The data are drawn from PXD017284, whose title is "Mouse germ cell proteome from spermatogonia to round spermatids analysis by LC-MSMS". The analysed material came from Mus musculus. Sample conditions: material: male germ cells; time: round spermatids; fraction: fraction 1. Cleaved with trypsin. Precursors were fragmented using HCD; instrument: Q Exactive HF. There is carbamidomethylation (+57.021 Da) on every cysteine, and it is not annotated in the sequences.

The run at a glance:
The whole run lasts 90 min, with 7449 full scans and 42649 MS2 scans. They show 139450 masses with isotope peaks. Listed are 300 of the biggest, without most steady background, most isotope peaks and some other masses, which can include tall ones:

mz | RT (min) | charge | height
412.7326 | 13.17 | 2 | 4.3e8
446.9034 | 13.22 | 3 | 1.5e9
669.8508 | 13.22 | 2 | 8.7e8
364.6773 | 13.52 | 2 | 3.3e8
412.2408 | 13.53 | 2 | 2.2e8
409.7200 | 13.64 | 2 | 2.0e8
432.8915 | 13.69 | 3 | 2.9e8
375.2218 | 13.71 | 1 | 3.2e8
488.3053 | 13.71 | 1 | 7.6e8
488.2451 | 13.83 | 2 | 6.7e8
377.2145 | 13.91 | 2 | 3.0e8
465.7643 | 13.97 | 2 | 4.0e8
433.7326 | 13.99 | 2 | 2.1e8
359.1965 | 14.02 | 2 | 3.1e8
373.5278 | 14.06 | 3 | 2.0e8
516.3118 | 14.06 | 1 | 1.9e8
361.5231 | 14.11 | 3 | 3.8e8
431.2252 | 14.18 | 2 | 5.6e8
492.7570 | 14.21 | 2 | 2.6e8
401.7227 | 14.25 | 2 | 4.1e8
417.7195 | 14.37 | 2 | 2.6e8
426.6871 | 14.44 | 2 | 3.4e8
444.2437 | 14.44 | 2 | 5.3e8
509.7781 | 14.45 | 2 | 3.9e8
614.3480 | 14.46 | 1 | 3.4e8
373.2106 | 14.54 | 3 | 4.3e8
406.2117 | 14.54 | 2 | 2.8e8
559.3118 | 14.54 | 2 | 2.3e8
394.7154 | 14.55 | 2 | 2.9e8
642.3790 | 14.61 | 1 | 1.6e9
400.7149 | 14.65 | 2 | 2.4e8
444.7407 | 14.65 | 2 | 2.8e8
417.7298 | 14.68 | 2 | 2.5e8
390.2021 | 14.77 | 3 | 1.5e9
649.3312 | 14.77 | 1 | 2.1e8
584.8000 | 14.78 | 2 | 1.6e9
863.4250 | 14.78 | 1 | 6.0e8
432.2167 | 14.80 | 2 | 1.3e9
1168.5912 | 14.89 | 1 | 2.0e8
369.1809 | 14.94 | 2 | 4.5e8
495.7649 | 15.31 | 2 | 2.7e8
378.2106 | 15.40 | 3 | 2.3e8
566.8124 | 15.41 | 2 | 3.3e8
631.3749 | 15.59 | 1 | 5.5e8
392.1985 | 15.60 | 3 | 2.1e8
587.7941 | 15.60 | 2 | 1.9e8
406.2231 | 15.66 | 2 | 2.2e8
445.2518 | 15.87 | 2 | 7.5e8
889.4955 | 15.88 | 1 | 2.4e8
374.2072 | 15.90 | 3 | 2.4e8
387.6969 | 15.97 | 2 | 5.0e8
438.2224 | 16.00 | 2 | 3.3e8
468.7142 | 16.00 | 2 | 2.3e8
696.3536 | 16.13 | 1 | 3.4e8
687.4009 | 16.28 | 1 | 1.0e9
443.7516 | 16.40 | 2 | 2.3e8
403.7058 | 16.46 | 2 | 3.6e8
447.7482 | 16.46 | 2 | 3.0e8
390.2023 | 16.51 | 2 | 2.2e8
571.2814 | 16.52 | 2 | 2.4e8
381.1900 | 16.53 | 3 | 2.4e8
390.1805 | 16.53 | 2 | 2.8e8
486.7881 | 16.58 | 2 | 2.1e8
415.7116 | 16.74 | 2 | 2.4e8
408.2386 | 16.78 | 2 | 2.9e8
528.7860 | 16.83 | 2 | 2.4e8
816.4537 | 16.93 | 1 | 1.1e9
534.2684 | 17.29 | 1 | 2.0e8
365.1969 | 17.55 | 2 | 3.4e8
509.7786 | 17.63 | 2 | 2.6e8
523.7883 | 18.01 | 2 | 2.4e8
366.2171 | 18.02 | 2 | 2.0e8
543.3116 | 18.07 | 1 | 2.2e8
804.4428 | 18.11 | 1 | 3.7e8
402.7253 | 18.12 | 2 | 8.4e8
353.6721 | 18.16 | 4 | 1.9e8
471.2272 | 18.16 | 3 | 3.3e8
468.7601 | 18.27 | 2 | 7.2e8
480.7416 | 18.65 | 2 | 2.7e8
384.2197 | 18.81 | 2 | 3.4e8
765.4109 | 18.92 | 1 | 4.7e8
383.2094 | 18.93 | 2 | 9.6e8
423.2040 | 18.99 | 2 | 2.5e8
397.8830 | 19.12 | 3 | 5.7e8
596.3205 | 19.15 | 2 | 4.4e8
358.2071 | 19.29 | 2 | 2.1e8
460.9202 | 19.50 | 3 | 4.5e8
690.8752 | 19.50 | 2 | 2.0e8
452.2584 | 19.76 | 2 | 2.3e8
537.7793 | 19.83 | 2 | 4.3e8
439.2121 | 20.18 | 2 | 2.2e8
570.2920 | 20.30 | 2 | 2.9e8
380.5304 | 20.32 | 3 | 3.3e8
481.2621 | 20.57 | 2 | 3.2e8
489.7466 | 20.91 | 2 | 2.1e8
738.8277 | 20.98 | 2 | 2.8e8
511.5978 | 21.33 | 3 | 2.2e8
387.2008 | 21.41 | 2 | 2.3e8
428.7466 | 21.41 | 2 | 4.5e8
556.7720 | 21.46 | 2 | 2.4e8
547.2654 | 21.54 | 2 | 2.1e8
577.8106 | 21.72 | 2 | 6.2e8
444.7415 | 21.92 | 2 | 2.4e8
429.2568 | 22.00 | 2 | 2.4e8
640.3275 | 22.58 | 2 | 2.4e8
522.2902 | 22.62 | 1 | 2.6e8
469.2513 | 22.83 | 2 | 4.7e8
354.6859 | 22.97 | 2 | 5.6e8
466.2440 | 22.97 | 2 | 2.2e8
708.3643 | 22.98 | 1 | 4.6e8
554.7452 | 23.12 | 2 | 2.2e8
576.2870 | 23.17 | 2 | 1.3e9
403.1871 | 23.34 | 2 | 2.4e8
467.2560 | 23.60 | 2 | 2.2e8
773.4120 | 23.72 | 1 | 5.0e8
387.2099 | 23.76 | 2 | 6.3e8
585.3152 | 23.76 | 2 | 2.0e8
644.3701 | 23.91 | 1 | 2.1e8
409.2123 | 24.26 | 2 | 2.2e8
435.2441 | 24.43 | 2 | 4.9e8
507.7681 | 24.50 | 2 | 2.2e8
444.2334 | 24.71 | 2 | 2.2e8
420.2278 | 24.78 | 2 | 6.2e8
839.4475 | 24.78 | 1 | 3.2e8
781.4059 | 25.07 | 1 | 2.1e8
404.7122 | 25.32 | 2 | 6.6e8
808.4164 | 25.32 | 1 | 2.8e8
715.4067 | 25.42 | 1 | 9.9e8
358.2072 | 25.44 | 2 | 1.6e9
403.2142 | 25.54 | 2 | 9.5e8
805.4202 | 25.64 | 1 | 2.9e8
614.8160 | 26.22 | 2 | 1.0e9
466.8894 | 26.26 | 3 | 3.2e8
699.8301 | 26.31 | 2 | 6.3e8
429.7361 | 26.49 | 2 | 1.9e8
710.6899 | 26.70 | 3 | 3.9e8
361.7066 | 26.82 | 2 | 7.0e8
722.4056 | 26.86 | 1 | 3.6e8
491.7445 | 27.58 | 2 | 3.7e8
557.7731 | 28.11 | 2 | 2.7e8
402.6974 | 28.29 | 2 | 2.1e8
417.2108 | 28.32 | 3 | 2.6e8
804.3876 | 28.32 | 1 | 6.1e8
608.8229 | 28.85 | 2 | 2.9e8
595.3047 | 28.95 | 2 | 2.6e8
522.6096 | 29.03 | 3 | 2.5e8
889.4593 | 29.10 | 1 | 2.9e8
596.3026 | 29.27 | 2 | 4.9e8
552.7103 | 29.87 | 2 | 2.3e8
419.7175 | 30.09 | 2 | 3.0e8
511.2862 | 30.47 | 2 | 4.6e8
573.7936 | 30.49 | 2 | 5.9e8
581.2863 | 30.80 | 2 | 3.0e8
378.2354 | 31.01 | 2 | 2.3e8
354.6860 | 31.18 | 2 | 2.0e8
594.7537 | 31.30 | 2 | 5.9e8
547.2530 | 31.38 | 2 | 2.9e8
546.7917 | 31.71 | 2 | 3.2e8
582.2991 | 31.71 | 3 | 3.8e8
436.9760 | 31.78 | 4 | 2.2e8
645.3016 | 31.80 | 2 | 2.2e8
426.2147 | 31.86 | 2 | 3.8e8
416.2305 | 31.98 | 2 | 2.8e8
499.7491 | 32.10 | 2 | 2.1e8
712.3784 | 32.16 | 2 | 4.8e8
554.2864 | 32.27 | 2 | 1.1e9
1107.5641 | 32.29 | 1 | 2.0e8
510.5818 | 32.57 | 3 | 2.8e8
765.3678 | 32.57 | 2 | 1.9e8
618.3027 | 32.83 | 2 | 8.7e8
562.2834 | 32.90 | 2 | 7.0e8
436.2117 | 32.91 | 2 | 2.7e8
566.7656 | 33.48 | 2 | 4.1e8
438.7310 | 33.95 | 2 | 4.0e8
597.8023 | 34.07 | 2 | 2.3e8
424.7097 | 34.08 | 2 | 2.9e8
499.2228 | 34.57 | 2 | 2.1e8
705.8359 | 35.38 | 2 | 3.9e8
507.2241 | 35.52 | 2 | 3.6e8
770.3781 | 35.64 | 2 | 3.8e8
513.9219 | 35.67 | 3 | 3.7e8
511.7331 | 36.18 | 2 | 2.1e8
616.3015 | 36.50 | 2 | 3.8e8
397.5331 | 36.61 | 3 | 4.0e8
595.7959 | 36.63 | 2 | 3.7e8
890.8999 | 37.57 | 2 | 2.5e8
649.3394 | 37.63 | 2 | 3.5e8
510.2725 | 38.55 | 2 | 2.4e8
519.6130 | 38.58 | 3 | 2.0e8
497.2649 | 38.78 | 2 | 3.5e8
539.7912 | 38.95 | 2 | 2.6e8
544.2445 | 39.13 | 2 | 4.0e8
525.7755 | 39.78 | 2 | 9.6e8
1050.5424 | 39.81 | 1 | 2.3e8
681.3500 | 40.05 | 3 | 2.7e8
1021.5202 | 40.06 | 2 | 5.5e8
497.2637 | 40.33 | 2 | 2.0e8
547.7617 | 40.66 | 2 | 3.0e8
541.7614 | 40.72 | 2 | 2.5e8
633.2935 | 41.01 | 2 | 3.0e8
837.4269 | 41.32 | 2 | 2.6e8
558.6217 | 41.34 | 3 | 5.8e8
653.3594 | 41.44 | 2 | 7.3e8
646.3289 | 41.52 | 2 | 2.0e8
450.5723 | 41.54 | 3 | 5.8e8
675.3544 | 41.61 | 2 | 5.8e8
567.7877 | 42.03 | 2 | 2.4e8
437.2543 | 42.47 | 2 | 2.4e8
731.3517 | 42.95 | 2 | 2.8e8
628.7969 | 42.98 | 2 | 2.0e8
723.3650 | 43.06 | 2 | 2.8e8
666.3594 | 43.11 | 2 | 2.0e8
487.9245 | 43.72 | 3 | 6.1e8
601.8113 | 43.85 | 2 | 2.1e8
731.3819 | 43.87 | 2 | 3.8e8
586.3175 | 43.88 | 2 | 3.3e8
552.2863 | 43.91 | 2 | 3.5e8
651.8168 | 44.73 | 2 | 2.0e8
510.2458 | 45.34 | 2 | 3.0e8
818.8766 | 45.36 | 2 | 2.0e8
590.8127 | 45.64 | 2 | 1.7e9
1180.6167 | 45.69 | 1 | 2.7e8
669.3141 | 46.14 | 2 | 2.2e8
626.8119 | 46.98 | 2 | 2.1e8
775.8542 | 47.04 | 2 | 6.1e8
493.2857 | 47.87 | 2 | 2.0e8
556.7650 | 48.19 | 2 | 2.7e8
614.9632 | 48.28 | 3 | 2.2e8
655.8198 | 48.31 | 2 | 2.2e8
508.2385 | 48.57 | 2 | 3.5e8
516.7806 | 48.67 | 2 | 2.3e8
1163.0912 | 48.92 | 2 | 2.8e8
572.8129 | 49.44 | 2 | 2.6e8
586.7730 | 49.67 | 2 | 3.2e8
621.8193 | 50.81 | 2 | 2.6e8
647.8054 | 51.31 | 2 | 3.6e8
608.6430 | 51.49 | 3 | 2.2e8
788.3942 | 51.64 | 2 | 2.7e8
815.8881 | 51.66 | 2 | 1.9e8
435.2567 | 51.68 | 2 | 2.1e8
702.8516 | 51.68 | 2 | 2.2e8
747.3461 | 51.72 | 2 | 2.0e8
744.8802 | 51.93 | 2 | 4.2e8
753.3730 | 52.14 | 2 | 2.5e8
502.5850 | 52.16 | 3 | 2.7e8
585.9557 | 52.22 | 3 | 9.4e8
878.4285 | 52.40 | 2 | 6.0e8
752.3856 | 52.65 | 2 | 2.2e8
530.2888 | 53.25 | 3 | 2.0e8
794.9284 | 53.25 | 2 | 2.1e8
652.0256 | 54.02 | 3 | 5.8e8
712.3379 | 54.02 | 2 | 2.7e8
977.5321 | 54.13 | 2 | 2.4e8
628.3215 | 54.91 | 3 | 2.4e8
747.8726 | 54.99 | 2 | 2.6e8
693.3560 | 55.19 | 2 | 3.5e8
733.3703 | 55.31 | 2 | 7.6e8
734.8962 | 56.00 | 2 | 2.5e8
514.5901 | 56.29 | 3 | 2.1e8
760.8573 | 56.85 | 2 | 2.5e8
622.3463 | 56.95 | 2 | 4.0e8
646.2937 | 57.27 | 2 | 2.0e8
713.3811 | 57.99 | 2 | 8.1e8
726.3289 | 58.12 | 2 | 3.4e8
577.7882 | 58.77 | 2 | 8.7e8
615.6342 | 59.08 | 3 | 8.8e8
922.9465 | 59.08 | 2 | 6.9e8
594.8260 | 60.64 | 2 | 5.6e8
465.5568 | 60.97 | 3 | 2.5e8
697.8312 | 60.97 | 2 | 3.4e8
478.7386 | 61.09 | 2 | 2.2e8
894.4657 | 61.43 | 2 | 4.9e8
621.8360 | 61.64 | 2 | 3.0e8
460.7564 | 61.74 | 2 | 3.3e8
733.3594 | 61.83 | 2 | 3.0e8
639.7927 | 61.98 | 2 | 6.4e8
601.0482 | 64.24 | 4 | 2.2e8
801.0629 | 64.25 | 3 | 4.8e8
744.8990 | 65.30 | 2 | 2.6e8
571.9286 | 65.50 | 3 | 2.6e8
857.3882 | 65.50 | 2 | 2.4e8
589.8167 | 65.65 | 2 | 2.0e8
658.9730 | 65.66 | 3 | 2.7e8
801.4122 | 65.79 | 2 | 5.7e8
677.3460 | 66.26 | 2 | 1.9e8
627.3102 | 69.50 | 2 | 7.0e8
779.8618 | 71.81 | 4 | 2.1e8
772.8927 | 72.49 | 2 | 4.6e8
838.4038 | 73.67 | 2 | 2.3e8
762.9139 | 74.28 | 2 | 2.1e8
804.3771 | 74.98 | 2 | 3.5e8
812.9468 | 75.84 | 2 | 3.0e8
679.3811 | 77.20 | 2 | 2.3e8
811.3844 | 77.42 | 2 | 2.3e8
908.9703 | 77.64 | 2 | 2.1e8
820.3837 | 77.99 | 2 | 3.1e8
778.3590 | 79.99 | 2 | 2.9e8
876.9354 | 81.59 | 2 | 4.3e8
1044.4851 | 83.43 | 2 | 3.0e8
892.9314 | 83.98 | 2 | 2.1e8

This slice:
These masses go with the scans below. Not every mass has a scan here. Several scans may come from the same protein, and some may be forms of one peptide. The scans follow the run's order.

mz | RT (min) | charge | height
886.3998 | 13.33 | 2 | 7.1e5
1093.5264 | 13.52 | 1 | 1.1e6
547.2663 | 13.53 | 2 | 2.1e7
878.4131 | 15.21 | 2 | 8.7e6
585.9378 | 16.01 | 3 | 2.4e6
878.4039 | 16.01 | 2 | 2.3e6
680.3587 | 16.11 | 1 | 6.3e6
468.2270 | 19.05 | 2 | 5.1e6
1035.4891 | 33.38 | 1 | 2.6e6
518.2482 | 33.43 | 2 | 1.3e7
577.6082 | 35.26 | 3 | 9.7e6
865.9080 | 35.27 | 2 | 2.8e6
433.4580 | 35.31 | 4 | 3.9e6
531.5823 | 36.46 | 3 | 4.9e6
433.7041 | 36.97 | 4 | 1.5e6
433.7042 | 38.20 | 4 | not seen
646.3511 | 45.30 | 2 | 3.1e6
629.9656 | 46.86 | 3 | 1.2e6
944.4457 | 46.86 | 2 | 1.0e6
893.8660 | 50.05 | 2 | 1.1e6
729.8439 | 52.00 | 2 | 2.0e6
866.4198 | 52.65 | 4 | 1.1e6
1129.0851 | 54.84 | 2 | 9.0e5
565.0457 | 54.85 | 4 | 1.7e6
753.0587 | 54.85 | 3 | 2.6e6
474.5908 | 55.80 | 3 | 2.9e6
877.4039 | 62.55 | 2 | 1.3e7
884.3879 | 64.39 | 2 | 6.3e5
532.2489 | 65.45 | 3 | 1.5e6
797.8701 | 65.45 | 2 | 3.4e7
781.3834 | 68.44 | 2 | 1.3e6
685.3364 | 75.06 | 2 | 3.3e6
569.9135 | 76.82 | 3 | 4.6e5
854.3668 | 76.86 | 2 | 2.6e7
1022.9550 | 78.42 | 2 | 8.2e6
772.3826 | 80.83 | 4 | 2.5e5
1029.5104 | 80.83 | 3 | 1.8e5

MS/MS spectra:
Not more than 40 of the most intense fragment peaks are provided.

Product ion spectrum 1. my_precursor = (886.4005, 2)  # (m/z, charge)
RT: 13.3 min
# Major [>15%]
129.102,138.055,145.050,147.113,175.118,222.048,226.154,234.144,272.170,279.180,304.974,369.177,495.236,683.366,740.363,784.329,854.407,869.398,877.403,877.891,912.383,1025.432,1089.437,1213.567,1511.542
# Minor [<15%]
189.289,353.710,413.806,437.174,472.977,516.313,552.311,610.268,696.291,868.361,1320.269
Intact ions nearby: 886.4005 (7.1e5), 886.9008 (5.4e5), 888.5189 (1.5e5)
Interpreted peaks: 147.11 y1, 234.14 y2, 495.24 y5, 610.27 y6, 784.33 y8, 1089.44 y11, 226.15 b2, 683.37 b7, 129.10 y1-H2O, 868.36 y9-NH3, 1025.43 y11-CH4SO, 279.18 b3-H2O, 1213.57 b13-CH4SO, 854.41 precursor-CH4SO^2+, 877.40 precursor-H2O^2+, 877.89 precursor-NH3^2+, 369.18 int PAAE
Proposed peptide: KPAAESVGM(ox)TSSN(deam)SSSSK
Confidence: 90%

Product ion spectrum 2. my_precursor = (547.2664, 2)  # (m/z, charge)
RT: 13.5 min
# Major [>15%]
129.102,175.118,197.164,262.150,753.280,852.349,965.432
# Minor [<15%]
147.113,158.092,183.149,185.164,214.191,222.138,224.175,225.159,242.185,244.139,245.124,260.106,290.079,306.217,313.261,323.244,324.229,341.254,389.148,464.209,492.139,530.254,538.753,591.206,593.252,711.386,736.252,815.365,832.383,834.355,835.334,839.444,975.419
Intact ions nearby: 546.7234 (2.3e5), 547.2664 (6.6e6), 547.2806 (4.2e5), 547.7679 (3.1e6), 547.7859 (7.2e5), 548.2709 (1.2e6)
Interpreted peaks: 175.12 y1, 262.15 y2, 464.21 y4, 593.25 y5, 753.28 y6, 852.35 y7, 965.43 y8, 242.19 b2, 341.25 b3, 832.38 b7, 158.09 y1-NH3, 244.14 y2-H2O, 245.12 y2-NH3, 736.25 y6-NH3, 224.18 b2-H2O, 225.16 b2-NH3, 323.24 b3-H2O, 324.23 b3-NH3, 815.37 b7-NH3, 214.19 a2, 313.26 a3, 538.75 precursor-NH3^2+, 260.11 int VC, 290.08 int CE, 389.15 int VCE, 492.14 int CESD
Proposed peptide: KLVCESDSR
Confidence: 99%

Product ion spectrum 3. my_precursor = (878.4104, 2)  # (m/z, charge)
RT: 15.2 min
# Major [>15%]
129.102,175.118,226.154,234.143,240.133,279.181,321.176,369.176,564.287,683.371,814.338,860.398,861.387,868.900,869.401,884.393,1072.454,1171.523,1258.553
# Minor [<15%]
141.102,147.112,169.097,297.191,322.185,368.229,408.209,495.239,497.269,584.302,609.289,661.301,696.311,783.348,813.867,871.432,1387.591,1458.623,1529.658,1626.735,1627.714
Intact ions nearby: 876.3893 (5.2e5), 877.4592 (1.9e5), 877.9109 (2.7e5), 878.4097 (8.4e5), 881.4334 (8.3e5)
Interpreted peaks: 147.11 y1, 234.14 y2, 321.18 y3, 408.21 y4, 495.24 y5, 609.29 y6, 696.31 y7, 783.35 y8, 884.39 y9, 1072.45 y11, 1171.52 y12, 1258.55 y13, 1387.59 y14, 1458.62 y15, 1529.66 y16, 1626.74 y17, 813.87 y17^2+, 226.15 b2, 297.19 b3, 368.23 b4, 497.27 b5, 584.30 b6, 683.37 b7, 871.43 b9, 129.10 y1-H2O, 279.18 b3-H2O, 868.90 precursor-H2O^2+, 869.40 precursor-NH3^2+, 141.10 int PA-CO, 169.10 int PA, 240.13 int PAA, 369.18 int PAAE
Proposed peptide: KPAAESVGMTSSNSSSSK isolated at M+1
Confidence: 99%

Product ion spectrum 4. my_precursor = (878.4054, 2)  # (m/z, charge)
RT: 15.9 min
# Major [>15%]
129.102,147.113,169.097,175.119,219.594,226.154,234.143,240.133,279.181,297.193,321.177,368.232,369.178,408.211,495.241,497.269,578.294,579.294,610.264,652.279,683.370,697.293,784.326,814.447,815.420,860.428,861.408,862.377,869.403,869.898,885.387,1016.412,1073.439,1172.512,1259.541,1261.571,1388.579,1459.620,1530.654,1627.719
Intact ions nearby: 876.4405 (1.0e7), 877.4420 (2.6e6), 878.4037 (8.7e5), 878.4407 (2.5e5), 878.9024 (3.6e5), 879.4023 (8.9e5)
Compared with scan 1, this peptide measures about 15.99 Da lighter. Shared peaks include that scan's b2, b7, y1, y2, y5, y6 and y8. Moved by the same mass: that scan's y11 to 1073.44.
Interpreted peaks: 147.11 y1, 234.14 y2, 321.18 y3, 408.21 y4, 495.24 y5, 610.26 y6, 697.29 y7, 784.33 y8, 885.39 y9, 1016.41 y10, 1073.44 y11, 1172.51 y12, 1259.54 y13, 1388.58 y14, 1459.62 y15, 1530.65 y16, 1627.72 y17, 226.15 b2, 297.19 b3, 368.23 b4, 497.27 b5, 683.37 b7, 1261.57 b13, 129.10 y1-H2O, 279.18 b3-H2O, 869.40 precursor-H2O^2+, 869.90 precursor-NH3^2+, 169.10 int PA, 240.13 int PAA, 369.18 int PAAE
Proposed peptide: KPAAESVGMTSSN(deam)SSSSK
Confidence: 99%

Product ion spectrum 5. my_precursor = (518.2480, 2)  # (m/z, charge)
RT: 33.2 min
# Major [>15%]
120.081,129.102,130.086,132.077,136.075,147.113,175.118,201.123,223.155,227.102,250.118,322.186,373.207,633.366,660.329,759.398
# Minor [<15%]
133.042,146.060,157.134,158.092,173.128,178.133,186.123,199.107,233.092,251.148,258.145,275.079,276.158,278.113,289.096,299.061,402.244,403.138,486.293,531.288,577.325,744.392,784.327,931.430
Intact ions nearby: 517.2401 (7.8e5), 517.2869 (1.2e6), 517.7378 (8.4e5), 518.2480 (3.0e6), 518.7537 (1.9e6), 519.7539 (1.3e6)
Interpreted peaks: 147.11 y1, 276.16 y2, 373.21 y3, 486.29 y4, 633.37 y5, 275.08 b2, 403.14 b3, 129.10 y1-H2O, 130.09 y1-NH3, 258.15 y2-H2O, 744.39 y6-NH3, 120.08 immonium F, 133.04 immonium C(cam)
Proposed peptide: NCQFLPEK
Confidence: 99%

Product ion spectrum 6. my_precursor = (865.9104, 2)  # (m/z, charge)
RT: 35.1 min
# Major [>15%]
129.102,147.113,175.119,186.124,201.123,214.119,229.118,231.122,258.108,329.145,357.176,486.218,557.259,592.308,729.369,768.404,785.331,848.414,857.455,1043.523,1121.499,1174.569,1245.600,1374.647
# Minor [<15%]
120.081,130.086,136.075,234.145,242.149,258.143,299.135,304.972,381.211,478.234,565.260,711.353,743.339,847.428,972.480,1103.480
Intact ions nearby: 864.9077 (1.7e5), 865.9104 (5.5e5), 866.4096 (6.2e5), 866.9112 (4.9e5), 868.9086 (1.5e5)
Interpreted peaks: 147.11 y1, 381.21 y3, 592.31 y5, 729.37 y6, 857.46 y7, 972.48 y8, 1043.52 y9, 1174.57 y10, 1245.60 y11, 1374.65 y12, 229.12 b2, 357.18 b3, 486.22 b4, 557.26 b5, 129.10 y1-H2O, 130.09 y1-NH3, 478.23 y4-NH3, 711.35 y6-H2O, 743.34 y13-NH3^2+, 1121.50 b10-H2O, 201.12 a2, 242.15 int LQ, 258.11 int QE, 299.14 int PNS, 329.15 int QEA, 120.08 immonium F
Proposed peptide: DLQEAMADKHPNSFK
Confidence: 99%

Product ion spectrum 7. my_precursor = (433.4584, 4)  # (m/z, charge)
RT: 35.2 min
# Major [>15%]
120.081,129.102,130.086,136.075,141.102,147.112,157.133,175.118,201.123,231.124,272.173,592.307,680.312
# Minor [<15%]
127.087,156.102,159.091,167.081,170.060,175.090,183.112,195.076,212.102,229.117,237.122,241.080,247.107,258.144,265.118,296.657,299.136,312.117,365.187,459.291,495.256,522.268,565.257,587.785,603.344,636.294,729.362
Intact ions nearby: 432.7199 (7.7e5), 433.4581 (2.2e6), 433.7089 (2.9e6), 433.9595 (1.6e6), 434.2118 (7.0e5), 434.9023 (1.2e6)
Same neutral mass as scan 6, in a different charge state and at about the same time. The peaks in common include scan 6's b2, y1, y5 and y6.
Interpreted peaks: 147.11 y1, 495.26 y4, 592.31 y5, 296.66 y5^2+, 729.36 y6, 365.19 y6^2+, 522.27 y9^2+, 587.79 y10^2+, 229.12 b2, 129.10 y1-H2O, 130.09 y1-NH3, 201.12 a2, 212.10 int PN, 299.14 int PNS, 120.08 immonium F
Proposed peptide: DLQEAMADKHPNSFK
Confidence: 99%

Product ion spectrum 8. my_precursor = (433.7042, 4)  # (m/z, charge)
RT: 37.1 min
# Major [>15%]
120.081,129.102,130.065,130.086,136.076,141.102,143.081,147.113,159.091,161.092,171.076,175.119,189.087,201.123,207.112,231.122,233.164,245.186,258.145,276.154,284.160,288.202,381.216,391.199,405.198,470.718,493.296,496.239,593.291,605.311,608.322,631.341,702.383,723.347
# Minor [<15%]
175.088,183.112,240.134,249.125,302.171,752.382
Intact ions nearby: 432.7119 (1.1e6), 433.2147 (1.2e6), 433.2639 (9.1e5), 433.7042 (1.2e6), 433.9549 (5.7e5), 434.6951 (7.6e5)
Against scan 6, the neutral mass is about 0.98 Da heavier. Shared peaks include scan 6's y1 and y3. Moved by the same mass: scan 6's y5 to 593.29.
Interpreted peaks: 147.11 y1, 381.22 y3, 496.24 y4, 593.29 y5, 129.10 y1-H2O, 130.09 y1-NH3, 201.12 a2, 120.08 immonium F
Proposed peptide: DLQEAMADKHPN(deam)SFK
Confidence: 85%

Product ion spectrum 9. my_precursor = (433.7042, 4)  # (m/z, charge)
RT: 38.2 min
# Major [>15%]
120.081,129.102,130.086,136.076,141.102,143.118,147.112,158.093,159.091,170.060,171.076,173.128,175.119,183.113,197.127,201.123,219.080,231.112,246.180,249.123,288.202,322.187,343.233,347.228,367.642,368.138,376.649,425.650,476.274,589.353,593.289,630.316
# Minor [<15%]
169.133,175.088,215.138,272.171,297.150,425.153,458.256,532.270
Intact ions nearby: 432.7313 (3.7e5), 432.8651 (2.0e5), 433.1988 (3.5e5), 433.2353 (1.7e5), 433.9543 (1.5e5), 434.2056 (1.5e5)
Interpreted peaks: 147.11 y1, 593.29 y5, 297.15 y5^2+, 129.10 y1-H2O, 130.09 y1-NH3, 201.12 a2, 120.08 immonium F
Proposed peptide: DLQEAMADKHPN(deam)SFK
Confidence: 30%

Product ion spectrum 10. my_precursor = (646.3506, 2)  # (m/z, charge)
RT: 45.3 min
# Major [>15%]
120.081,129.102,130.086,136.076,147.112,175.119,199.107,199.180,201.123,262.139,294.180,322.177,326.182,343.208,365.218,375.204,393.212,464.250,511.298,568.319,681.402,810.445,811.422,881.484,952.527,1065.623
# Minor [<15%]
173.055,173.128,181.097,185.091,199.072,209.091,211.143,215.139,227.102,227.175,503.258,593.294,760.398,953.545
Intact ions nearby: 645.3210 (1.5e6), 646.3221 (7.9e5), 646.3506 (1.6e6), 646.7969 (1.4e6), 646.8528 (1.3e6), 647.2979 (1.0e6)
Interpreted peaks: 175.12 y1, 343.21 y3, 511.30 y5, 568.32 y6, 681.40 y7, 810.45 y8, 881.48 y9, 952.53 y10, 227.10 b2, 326.18 y3-NH3, 209.09 b2-H2O, 322.18 b3-H2O, 393.21 b4-H2O, 464.25 b5-H2O, 593.29 b6-H2O, 199.11 a2, 211.14 int PL
Proposed peptide: EPLAAELGPAPAR
Confidence: 99%

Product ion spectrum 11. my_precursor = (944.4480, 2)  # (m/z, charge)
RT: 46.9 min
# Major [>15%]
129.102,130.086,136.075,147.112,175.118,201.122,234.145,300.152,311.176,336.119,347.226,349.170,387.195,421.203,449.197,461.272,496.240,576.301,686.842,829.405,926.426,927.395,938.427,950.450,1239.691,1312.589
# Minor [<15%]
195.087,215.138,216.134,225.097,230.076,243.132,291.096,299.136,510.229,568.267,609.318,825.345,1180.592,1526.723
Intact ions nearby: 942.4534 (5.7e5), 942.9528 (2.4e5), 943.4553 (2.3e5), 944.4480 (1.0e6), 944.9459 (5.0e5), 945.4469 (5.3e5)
Interpreted peaks: 147.11 y1, 234.15 y2, 347.23 y3, 461.27 y4, 576.30 y5, 950.45 y8, 510.23 b4, 825.35 b6, 938.43 b7, 1312.59 b10, 129.10 y1-H2O, 130.09 y1-NH3, 216.13 a2
Proposed peptide: KDHEEWICTIN(deam)NISK
Confidence: 90%
Other contenders: KDHEEWICTINN(deam)ISK - 5%
These differ only in where the modification sits.

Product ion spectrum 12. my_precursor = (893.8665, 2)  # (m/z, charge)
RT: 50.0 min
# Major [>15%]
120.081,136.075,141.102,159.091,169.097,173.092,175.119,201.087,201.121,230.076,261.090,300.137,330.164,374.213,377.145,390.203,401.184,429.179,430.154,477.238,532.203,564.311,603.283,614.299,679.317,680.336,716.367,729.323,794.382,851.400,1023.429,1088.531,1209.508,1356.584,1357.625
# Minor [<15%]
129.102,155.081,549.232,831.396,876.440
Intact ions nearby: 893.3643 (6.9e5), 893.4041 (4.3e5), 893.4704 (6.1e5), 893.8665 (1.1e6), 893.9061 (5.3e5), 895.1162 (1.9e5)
Interpreted peaks: 175.12 y1, 390.20 y3, 477.24 y4, 614.30 y5, 729.32 y6, 1023.43 y8, 1209.51 y9, 1356.58 y10, 201.09 b2, 430.15 b4, 173.09 a2, 230.08 int ND, 377.15 int NDF, 120.08 immonium F, 136.08 immonium Y, 159.09 immonium W
Proposed peptide: AENDFWMYDHSTNR isolated at M+1
Confidence: 99%

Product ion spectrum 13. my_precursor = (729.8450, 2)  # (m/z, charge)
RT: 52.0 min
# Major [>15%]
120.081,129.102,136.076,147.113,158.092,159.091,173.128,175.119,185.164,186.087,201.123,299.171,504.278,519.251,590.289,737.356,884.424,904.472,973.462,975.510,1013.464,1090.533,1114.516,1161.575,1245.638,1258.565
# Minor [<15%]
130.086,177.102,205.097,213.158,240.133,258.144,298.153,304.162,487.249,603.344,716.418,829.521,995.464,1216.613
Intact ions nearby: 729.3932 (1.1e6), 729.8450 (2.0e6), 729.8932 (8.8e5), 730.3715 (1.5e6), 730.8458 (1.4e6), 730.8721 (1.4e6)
Interpreted peaks: 175.12 y1, 304.16 y2, 519.25 y4, 590.29 y5, 737.36 y6, 884.42 y7, 1013.46 y8, 1114.52 y9, 1258.57 y11, 201.12 b2, 258.14 b3, 158.09 y1-NH3, 995.46 y8-H2O, 240.13 b3-H2O, 173.13 a2, 120.08 immonium F
Proposed peptide: SIGSTEFFASQER
Confidence: 99%

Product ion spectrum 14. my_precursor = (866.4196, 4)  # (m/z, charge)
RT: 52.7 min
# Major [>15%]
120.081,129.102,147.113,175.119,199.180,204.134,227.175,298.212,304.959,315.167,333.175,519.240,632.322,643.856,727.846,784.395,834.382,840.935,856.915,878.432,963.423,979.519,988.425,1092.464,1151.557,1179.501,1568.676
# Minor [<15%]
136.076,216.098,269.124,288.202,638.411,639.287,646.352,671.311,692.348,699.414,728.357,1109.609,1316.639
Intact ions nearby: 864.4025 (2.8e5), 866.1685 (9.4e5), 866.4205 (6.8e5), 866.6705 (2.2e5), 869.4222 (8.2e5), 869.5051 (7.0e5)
Interpreted peaks: 147.11 y1, 204.13 y2, 333.18 y3, 519.24 y5, 632.32 y6, 834.38 y8, 963.42 y9, 1092.46 y10, 1179.50 y11, 227.18 b2, 298.21 b3, 699.41 b7, 1109.61 b11, 784.40 b16^2+, 840.94 b17^2+, 129.10 y1-H2O, 315.17 y3-H2O, 199.18 a2, 216.10 int SQ
Proposed peptide: LIAASSRPNQAGSEGQLVLSSSQSEESDLGEEGK isolated at M+2
Confidence: 90%

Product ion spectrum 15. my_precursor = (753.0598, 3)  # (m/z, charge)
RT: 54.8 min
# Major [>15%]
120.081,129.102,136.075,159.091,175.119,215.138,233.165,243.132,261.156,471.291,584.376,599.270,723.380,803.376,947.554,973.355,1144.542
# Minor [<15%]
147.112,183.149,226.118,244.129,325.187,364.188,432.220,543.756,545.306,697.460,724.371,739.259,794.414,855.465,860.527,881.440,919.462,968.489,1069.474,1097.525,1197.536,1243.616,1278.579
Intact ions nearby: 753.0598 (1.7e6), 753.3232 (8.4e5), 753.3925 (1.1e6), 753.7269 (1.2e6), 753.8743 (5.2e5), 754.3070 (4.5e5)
Interpreted peaks: 147.11 y1, 261.16 y2, 471.29 y4, 584.38 y5, 697.46 y6, 860.53 y7, 947.55 y8, 243.13 b2, 724.37 b6, 1069.47 b9, 1197.54 b10, 599.27 b10^2+, 129.10 y1-H2O, 244.13 y2-NH3, 215.14 a2, 325.19 int PIN, 364.19 int ISY, 136.08 immonium Y
Proposed peptide: IEDKTHSEEQISYIIPINK
Confidence: 99%

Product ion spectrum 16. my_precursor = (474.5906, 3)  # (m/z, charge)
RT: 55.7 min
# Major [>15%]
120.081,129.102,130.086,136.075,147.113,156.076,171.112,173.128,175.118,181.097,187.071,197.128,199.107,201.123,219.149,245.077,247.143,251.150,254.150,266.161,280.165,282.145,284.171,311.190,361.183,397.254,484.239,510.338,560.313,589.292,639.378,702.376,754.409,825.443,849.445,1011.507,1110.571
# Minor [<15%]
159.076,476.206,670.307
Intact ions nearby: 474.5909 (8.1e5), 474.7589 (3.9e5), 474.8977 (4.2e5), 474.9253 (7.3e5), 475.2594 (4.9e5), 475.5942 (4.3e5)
Interpreted peaks: 147.11 y1, 284.17 y2, 397.25 y3, 510.34 y4, 639.38 y5, 754.41 y6, 825.44 y7, 1011.51 y9, 1110.57 y10, 129.10 y1-H2O, 130.09 y1-NH3, 266.16 y2-H2O, 311.19 y5-H2O^2+, 484.24 int PTVGE
Proposed peptide: IPTVGEADELLHK
Confidence: 99%

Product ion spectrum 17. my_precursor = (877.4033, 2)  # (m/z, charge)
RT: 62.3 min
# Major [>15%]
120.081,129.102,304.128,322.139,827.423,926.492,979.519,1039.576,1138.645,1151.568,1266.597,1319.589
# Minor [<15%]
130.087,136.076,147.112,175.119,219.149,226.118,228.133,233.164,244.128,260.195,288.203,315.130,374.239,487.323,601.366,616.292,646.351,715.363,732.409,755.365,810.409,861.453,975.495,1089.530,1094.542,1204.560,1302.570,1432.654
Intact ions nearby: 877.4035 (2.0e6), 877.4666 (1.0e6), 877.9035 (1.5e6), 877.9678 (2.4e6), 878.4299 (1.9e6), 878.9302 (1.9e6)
Interpreted peaks: 147.11 y1, 260.20 y2, 374.24 y3, 487.32 y4, 601.37 y5, 732.41 y6, 861.45 y7, 975.50 y8, 1089.53 y9, 1204.56 y10, 1319.59 y11, 322.14 b3, 129.10 y1-H2O, 130.09 y1-NH3, 1302.57 y11-NH3, 304.13 b3-H2O, 228.13 int NL, 120.08 immonium F
Proposed peptide: SSFIDDNNEMNLNIK
Confidence: 99%

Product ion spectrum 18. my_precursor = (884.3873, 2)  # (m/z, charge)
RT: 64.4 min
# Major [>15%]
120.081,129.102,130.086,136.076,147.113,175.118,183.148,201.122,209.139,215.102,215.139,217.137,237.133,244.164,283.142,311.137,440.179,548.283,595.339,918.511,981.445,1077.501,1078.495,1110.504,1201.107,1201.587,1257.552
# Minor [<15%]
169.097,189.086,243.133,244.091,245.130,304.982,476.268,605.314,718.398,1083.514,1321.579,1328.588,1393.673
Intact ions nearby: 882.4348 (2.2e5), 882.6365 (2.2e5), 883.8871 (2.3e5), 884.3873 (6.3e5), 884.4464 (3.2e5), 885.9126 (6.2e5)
Interpreted peaks: 147.11 y1, 244.16 y2, 981.45 y9, 1257.55 y11, 1328.59 y12, 311.14 b2, 440.18 b3, 129.10 y1-H2O, 130.09 y1-NH3, 283.14 a2, 120.08 immonium F, 136.08 immonium Y
Proposed peptide: FYEAFEGYDSIDSPK
Confidence: 99%

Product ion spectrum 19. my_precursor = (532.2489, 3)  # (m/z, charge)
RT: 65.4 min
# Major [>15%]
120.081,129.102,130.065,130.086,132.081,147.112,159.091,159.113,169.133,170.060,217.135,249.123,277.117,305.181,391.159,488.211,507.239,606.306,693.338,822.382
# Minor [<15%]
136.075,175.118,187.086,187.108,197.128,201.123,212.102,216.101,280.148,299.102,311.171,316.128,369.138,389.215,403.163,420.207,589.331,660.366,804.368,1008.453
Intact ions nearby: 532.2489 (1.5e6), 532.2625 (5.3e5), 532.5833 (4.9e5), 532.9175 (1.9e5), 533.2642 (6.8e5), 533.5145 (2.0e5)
Interpreted peaks: 147.11 y1, 305.18 y3, 420.21 y4, 507.24 y5, 606.31 y6, 693.34 y7, 822.38 y8, 1008.45 y9, 277.12 b2, 391.16 b3, 488.21 b4, 129.10 y1-H2O, 130.09 y1-NH3, 201.12 y2-NH3, 804.37 y8-H2O, 249.12 a2, 159.11 int SV-CO, 169.13 int PV-CO, 187.11 int SV, 197.13 int PV, 212.10 int NP, 311.17 int NPV, 316.13 int WE, 120.08 immonium F, 159.09 immonium W
Proposed peptide: FENPVWESVSDSAK
Confidence: 99%

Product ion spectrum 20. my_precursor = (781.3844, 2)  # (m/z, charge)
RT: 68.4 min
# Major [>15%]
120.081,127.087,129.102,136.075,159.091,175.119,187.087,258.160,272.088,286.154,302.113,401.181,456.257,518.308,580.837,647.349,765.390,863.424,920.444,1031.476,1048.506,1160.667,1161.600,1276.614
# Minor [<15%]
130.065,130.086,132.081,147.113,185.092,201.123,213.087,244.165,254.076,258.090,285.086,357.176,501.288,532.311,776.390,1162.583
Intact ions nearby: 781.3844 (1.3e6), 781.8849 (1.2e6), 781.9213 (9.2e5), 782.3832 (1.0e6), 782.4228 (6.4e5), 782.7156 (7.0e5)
Interpreted peaks: 175.12 y1, 518.31 y4, 647.35 y5, 776.39 y6, 863.42 y7, 920.44 y8, 1048.51 y9, 1276.61 y11, 286.15 b2, 401.18 b3, 1031.48 y9-NH3, 258.16 a2, 302.11 int WD, 357.18 int DLQ, 120.08 immonium F, 159.09 immonium W
Proposed peptide: VWDLQGSEEPVFR
Confidence: 99%

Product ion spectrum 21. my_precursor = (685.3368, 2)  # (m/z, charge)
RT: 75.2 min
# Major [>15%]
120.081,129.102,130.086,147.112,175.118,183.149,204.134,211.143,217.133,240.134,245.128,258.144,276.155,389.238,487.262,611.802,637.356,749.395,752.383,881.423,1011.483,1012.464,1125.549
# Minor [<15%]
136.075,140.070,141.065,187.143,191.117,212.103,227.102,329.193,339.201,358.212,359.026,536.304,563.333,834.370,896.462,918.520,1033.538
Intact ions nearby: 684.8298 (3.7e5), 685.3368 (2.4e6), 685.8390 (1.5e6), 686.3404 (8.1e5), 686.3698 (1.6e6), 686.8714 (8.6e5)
Interpreted peaks: 147.11 y1, 276.16 y2, 389.24 y3, 536.30 y4, 637.36 y5, 752.38 y6, 881.42 y7, 1012.46 y8, 1125.55 y9, 611.80 y10^2+, 245.13 b2, 358.21 b3, 834.37 b7, 129.10 y1-H2O, 130.09 y1-NH3, 258.14 y2-H2O, 217.13 a2, 183.15 int PL-CO, 211.14 int PL, 120.08 immonium F
Proposed peptide: FPLMEDTFIEK
Confidence: 99%

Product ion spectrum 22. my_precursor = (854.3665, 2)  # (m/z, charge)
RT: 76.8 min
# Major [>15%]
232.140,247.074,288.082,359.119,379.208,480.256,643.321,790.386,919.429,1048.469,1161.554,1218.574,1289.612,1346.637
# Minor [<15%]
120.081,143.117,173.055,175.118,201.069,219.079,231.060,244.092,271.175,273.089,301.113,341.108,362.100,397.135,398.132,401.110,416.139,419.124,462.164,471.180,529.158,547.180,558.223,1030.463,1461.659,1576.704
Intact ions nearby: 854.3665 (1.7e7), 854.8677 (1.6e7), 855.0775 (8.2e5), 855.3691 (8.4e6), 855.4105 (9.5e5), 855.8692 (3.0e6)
Interpreted peaks: 175.12 y1, 232.14 y2, 379.21 y3, 480.26 y4, 643.32 y5, 790.39 y6, 919.43 y7, 1048.47 y8, 1161.55 y9, 1218.57 y10, 1289.61 y11, 1346.64 y12, 1461.66 y13, 247.07 b2, 362.10 b3, 419.12 b4, 547.18 b6, 1030.46 y8-H2O, 401.11 b4-H2O, 219.08 a2, 173.06 int DG, 231.06 int DD, 244.09 int DGA, 288.08 int DDG, 301.11 int DGAG, 359.12 int DDGA, 120.08 immonium F
Proposed peptide: MDDGAGIEEFYTFGR
Confidence: 99%

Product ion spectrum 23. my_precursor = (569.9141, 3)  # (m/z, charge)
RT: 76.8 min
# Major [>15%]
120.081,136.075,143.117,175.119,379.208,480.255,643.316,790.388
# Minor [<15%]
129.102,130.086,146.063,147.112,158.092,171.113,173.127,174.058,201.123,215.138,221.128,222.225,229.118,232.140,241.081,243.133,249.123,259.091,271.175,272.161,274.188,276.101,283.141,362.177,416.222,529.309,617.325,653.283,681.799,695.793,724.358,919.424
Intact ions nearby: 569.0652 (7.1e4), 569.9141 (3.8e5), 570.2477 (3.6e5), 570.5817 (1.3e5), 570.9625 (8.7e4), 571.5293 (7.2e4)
The same neutral mass as scan 22, in a different charge state and at about the same time. The peaks in common include scan 22's y1, y2, y3, y4, y5, y6 and y7.
Interpreted peaks: 175.12 y1, 232.14 y2, 379.21 y3, 480.26 y4, 643.32 y5, 790.39 y6, 919.42 y7, 158.09 y1-NH3, 362.18 y3-NH3, 143.12 int GI-CO, 171.11 int GI, 215.14 int IE-CO, 221.13 int TF-CO, 241.08 int EE-H2O, 243.13 int IE, 249.12 int TF, 259.09 int EE, 120.08 immonium F, 136.08 immonium Y
Proposed peptide: MDDGAGIEEFYTFGR
Confidence: 99%

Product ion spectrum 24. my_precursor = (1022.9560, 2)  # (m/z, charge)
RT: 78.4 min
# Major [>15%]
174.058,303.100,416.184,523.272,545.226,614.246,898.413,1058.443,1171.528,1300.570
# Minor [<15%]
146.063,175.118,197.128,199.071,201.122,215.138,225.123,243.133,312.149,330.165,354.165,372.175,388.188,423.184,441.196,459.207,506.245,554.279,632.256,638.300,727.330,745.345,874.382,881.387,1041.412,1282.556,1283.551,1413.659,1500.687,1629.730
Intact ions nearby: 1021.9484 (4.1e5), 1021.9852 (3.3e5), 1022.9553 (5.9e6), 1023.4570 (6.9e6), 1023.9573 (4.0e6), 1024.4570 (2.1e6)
Interpreted peaks: 175.12 y1, 523.27 y4, 638.30 y5, 898.41 y7, 1058.44 y8, 1171.53 y9, 1300.57 y10, 1413.66 y11, 1500.69 y12, 1629.73 y13, 174.06 b1, 303.10 b2, 416.18 b3, 545.23 b4, 632.26 b5, 745.35 b6, 874.38 b7, 506.25 y4-NH3, 881.39 y7-NH3, 1041.41 y8-NH3, 1282.56 y10-H2O, 1283.55 y10-NH3, 614.25 b5-H2O, 727.33 b6-H2O, 146.06 a1, 388.19 a3, 201.12 int SI, 215.14 int EL-CO, 225.12 int EL-H2O, 243.13 int EL, 330.17 int LES, 354.17 int ELE-H2O, 372.18 int ELE, 459.21 int ELES
Proposed peptide: (ac)-MELESIELCPYDPNHR
Confidence: 99%

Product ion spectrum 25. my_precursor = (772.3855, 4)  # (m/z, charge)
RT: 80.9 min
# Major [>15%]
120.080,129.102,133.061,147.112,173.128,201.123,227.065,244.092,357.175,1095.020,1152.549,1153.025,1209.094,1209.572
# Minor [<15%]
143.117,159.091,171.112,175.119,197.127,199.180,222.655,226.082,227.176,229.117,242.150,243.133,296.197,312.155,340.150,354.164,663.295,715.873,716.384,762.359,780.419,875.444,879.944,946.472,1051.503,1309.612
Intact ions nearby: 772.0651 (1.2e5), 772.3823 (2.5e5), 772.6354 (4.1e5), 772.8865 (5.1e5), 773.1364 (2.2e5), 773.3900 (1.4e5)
Interpreted peaks: 175.12 y1, 780.42 y6, 715.87 y11^2+, 879.94 y14^2+, 1051.50 y17^2+, 1095.02 y18^2+, 1152.55 y19^2+, 1209.09 y20^2+, 244.09 b2, 357.18 b3, 226.08 b2-H2O, 227.07 b2-NH3, 340.15 b3-NH3, 173.13 int IS-CO, 199.18 int LI-CO, 201.12 int IS, 227.18 int LI, 229.12 int LD, 242.15 int QL
Proposed peptide: DQLISILDSDDLNVDREEHVYESIIR
Confidence: 90%

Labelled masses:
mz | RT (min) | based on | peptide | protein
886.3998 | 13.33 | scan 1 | KPAAESVGM(ox)TSSN(deam)SSSSK | Stk33
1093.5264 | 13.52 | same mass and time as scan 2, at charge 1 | KLVCESDSR | Gtsf2
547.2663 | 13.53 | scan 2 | KLVCESDSR | Gtsf2
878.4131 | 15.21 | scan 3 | KPAAESVGMTSSNSSSSK isolated at M+1 | Stk33
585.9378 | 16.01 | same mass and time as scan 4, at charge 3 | KPAAESVGMTSSN(deam)SSSSK | Stk33
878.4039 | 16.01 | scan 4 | KPAAESVGMTSSN(deam)SSSSK | Stk33
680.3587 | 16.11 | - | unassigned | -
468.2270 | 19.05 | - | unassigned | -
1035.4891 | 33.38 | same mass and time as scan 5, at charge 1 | NCQFLPEK | Adam32
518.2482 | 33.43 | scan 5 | NCQFLPEK | Adam32
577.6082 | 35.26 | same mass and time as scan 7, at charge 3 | DLQEAMADKHPNSFK | Gtsf2
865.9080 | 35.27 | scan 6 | DLQEAMADKHPNSFK | Gtsf2
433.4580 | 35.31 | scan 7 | DLQEAMADKHPNSFK | Gtsf2
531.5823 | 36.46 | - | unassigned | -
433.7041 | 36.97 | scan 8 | DLQEAMADKHPN(deam)SFK | Gtsf2
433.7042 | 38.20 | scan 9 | DLQEAMADKHPN(deam)SFK (only a guess) | Gtsf2, if the peptide is right
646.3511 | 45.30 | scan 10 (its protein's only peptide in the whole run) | EPLAAELGPAPAR | UPF0575 protein C19orf67 homolog (Q8CF25) (rests on one peptide)
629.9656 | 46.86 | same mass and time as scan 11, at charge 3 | KDHEEWICTIN(deam)NISK (site uncertain) | Appl1
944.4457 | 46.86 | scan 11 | KDHEEWICTIN(deam)NISK (site uncertain) | Appl1
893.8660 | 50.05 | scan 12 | AENDFWMYDHSTNR isolated at M+1 | Kbtbd8
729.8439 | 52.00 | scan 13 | SIGSTEFFASQER | Stk33
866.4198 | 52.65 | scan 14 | LIAASSRPNQAGSEGQLVLSSSQSEESDLGEEGK isolated at M+2 | Appl1
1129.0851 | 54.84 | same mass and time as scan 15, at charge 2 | IEDKTHSEEQISYIIPINK | Adam32
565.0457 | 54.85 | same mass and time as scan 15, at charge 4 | IEDKTHSEEQISYIIPINK | Adam32
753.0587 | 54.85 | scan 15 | IEDKTHSEEQISYIIPINK | Adam32
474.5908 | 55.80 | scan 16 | IPTVGEADELLHK | Adam32
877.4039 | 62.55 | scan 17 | SSFIDDNNEMNLNIK | Stk33
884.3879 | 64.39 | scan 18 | FYEAFEGYDSIDSPK | Psmd11
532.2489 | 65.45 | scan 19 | FENPVWESVSDSAK | Stk33
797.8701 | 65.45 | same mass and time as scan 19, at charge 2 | FENPVWESVSDSAK | Stk33
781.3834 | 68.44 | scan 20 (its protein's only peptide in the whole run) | VWDLQGSEEPVFR | Wdr74 (rests on one peptide)
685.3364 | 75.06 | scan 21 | FPLMEDTFIEK | Kbtbd8
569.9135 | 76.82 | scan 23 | MDDGAGIEEFYTFGR | Stk33
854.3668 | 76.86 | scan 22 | MDDGAGIEEFYTFGR | Stk33
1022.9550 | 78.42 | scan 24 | (ac)-MELESIELCPYDPNHR | Gtsf2
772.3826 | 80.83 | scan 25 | DQLISILDSDDLNVDREEHVYESIIR | Kbtbd8
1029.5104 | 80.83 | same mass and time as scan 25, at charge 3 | DQLISILDSDDLNVDREEHVYESIIR | Kbtbd8

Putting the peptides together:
- Scans 1, 3, 4, 13, 17, 19, 22 and 23: 5 peptides of Serine/threonine-protein kinase 33 (Stk33, Q924X7). These scans cover residues 44-56, 101-115, 243-257, 338-351 and 435-452 of its 491 residues.
- Scans 2, 6, 7, 8 and 24: 3 peptides of Gametocyte specific factor 2 (Gtsf2, Q80Y74). These scans cover residues 1-16 and 123-146 of its 154 residues. Scan 9 may belong here too.
- Scans 5, 15 and 16: 3 peptides of Disintegrin and metalloproteinase domain-containing protein 32 (Adam32, Q8K410). These scans cover residues 40-58, 246-258 and 444-451 of its 754 residues.
- Scans 11 and 14: 2 peptides of DCC-interacting protein 13-alpha (Appl1, Q8K3H0). These scans cover residues 361-375 and 668-701 of its 707 residues.
- Scans 12, 21 and 25: 3 peptides of Kelch repeat and BTB domain-containing protein 8 (Kbtbd8, Q3UQV5). These scans cover residues 194-219, 242-252 and 354-367 of its 599 residues.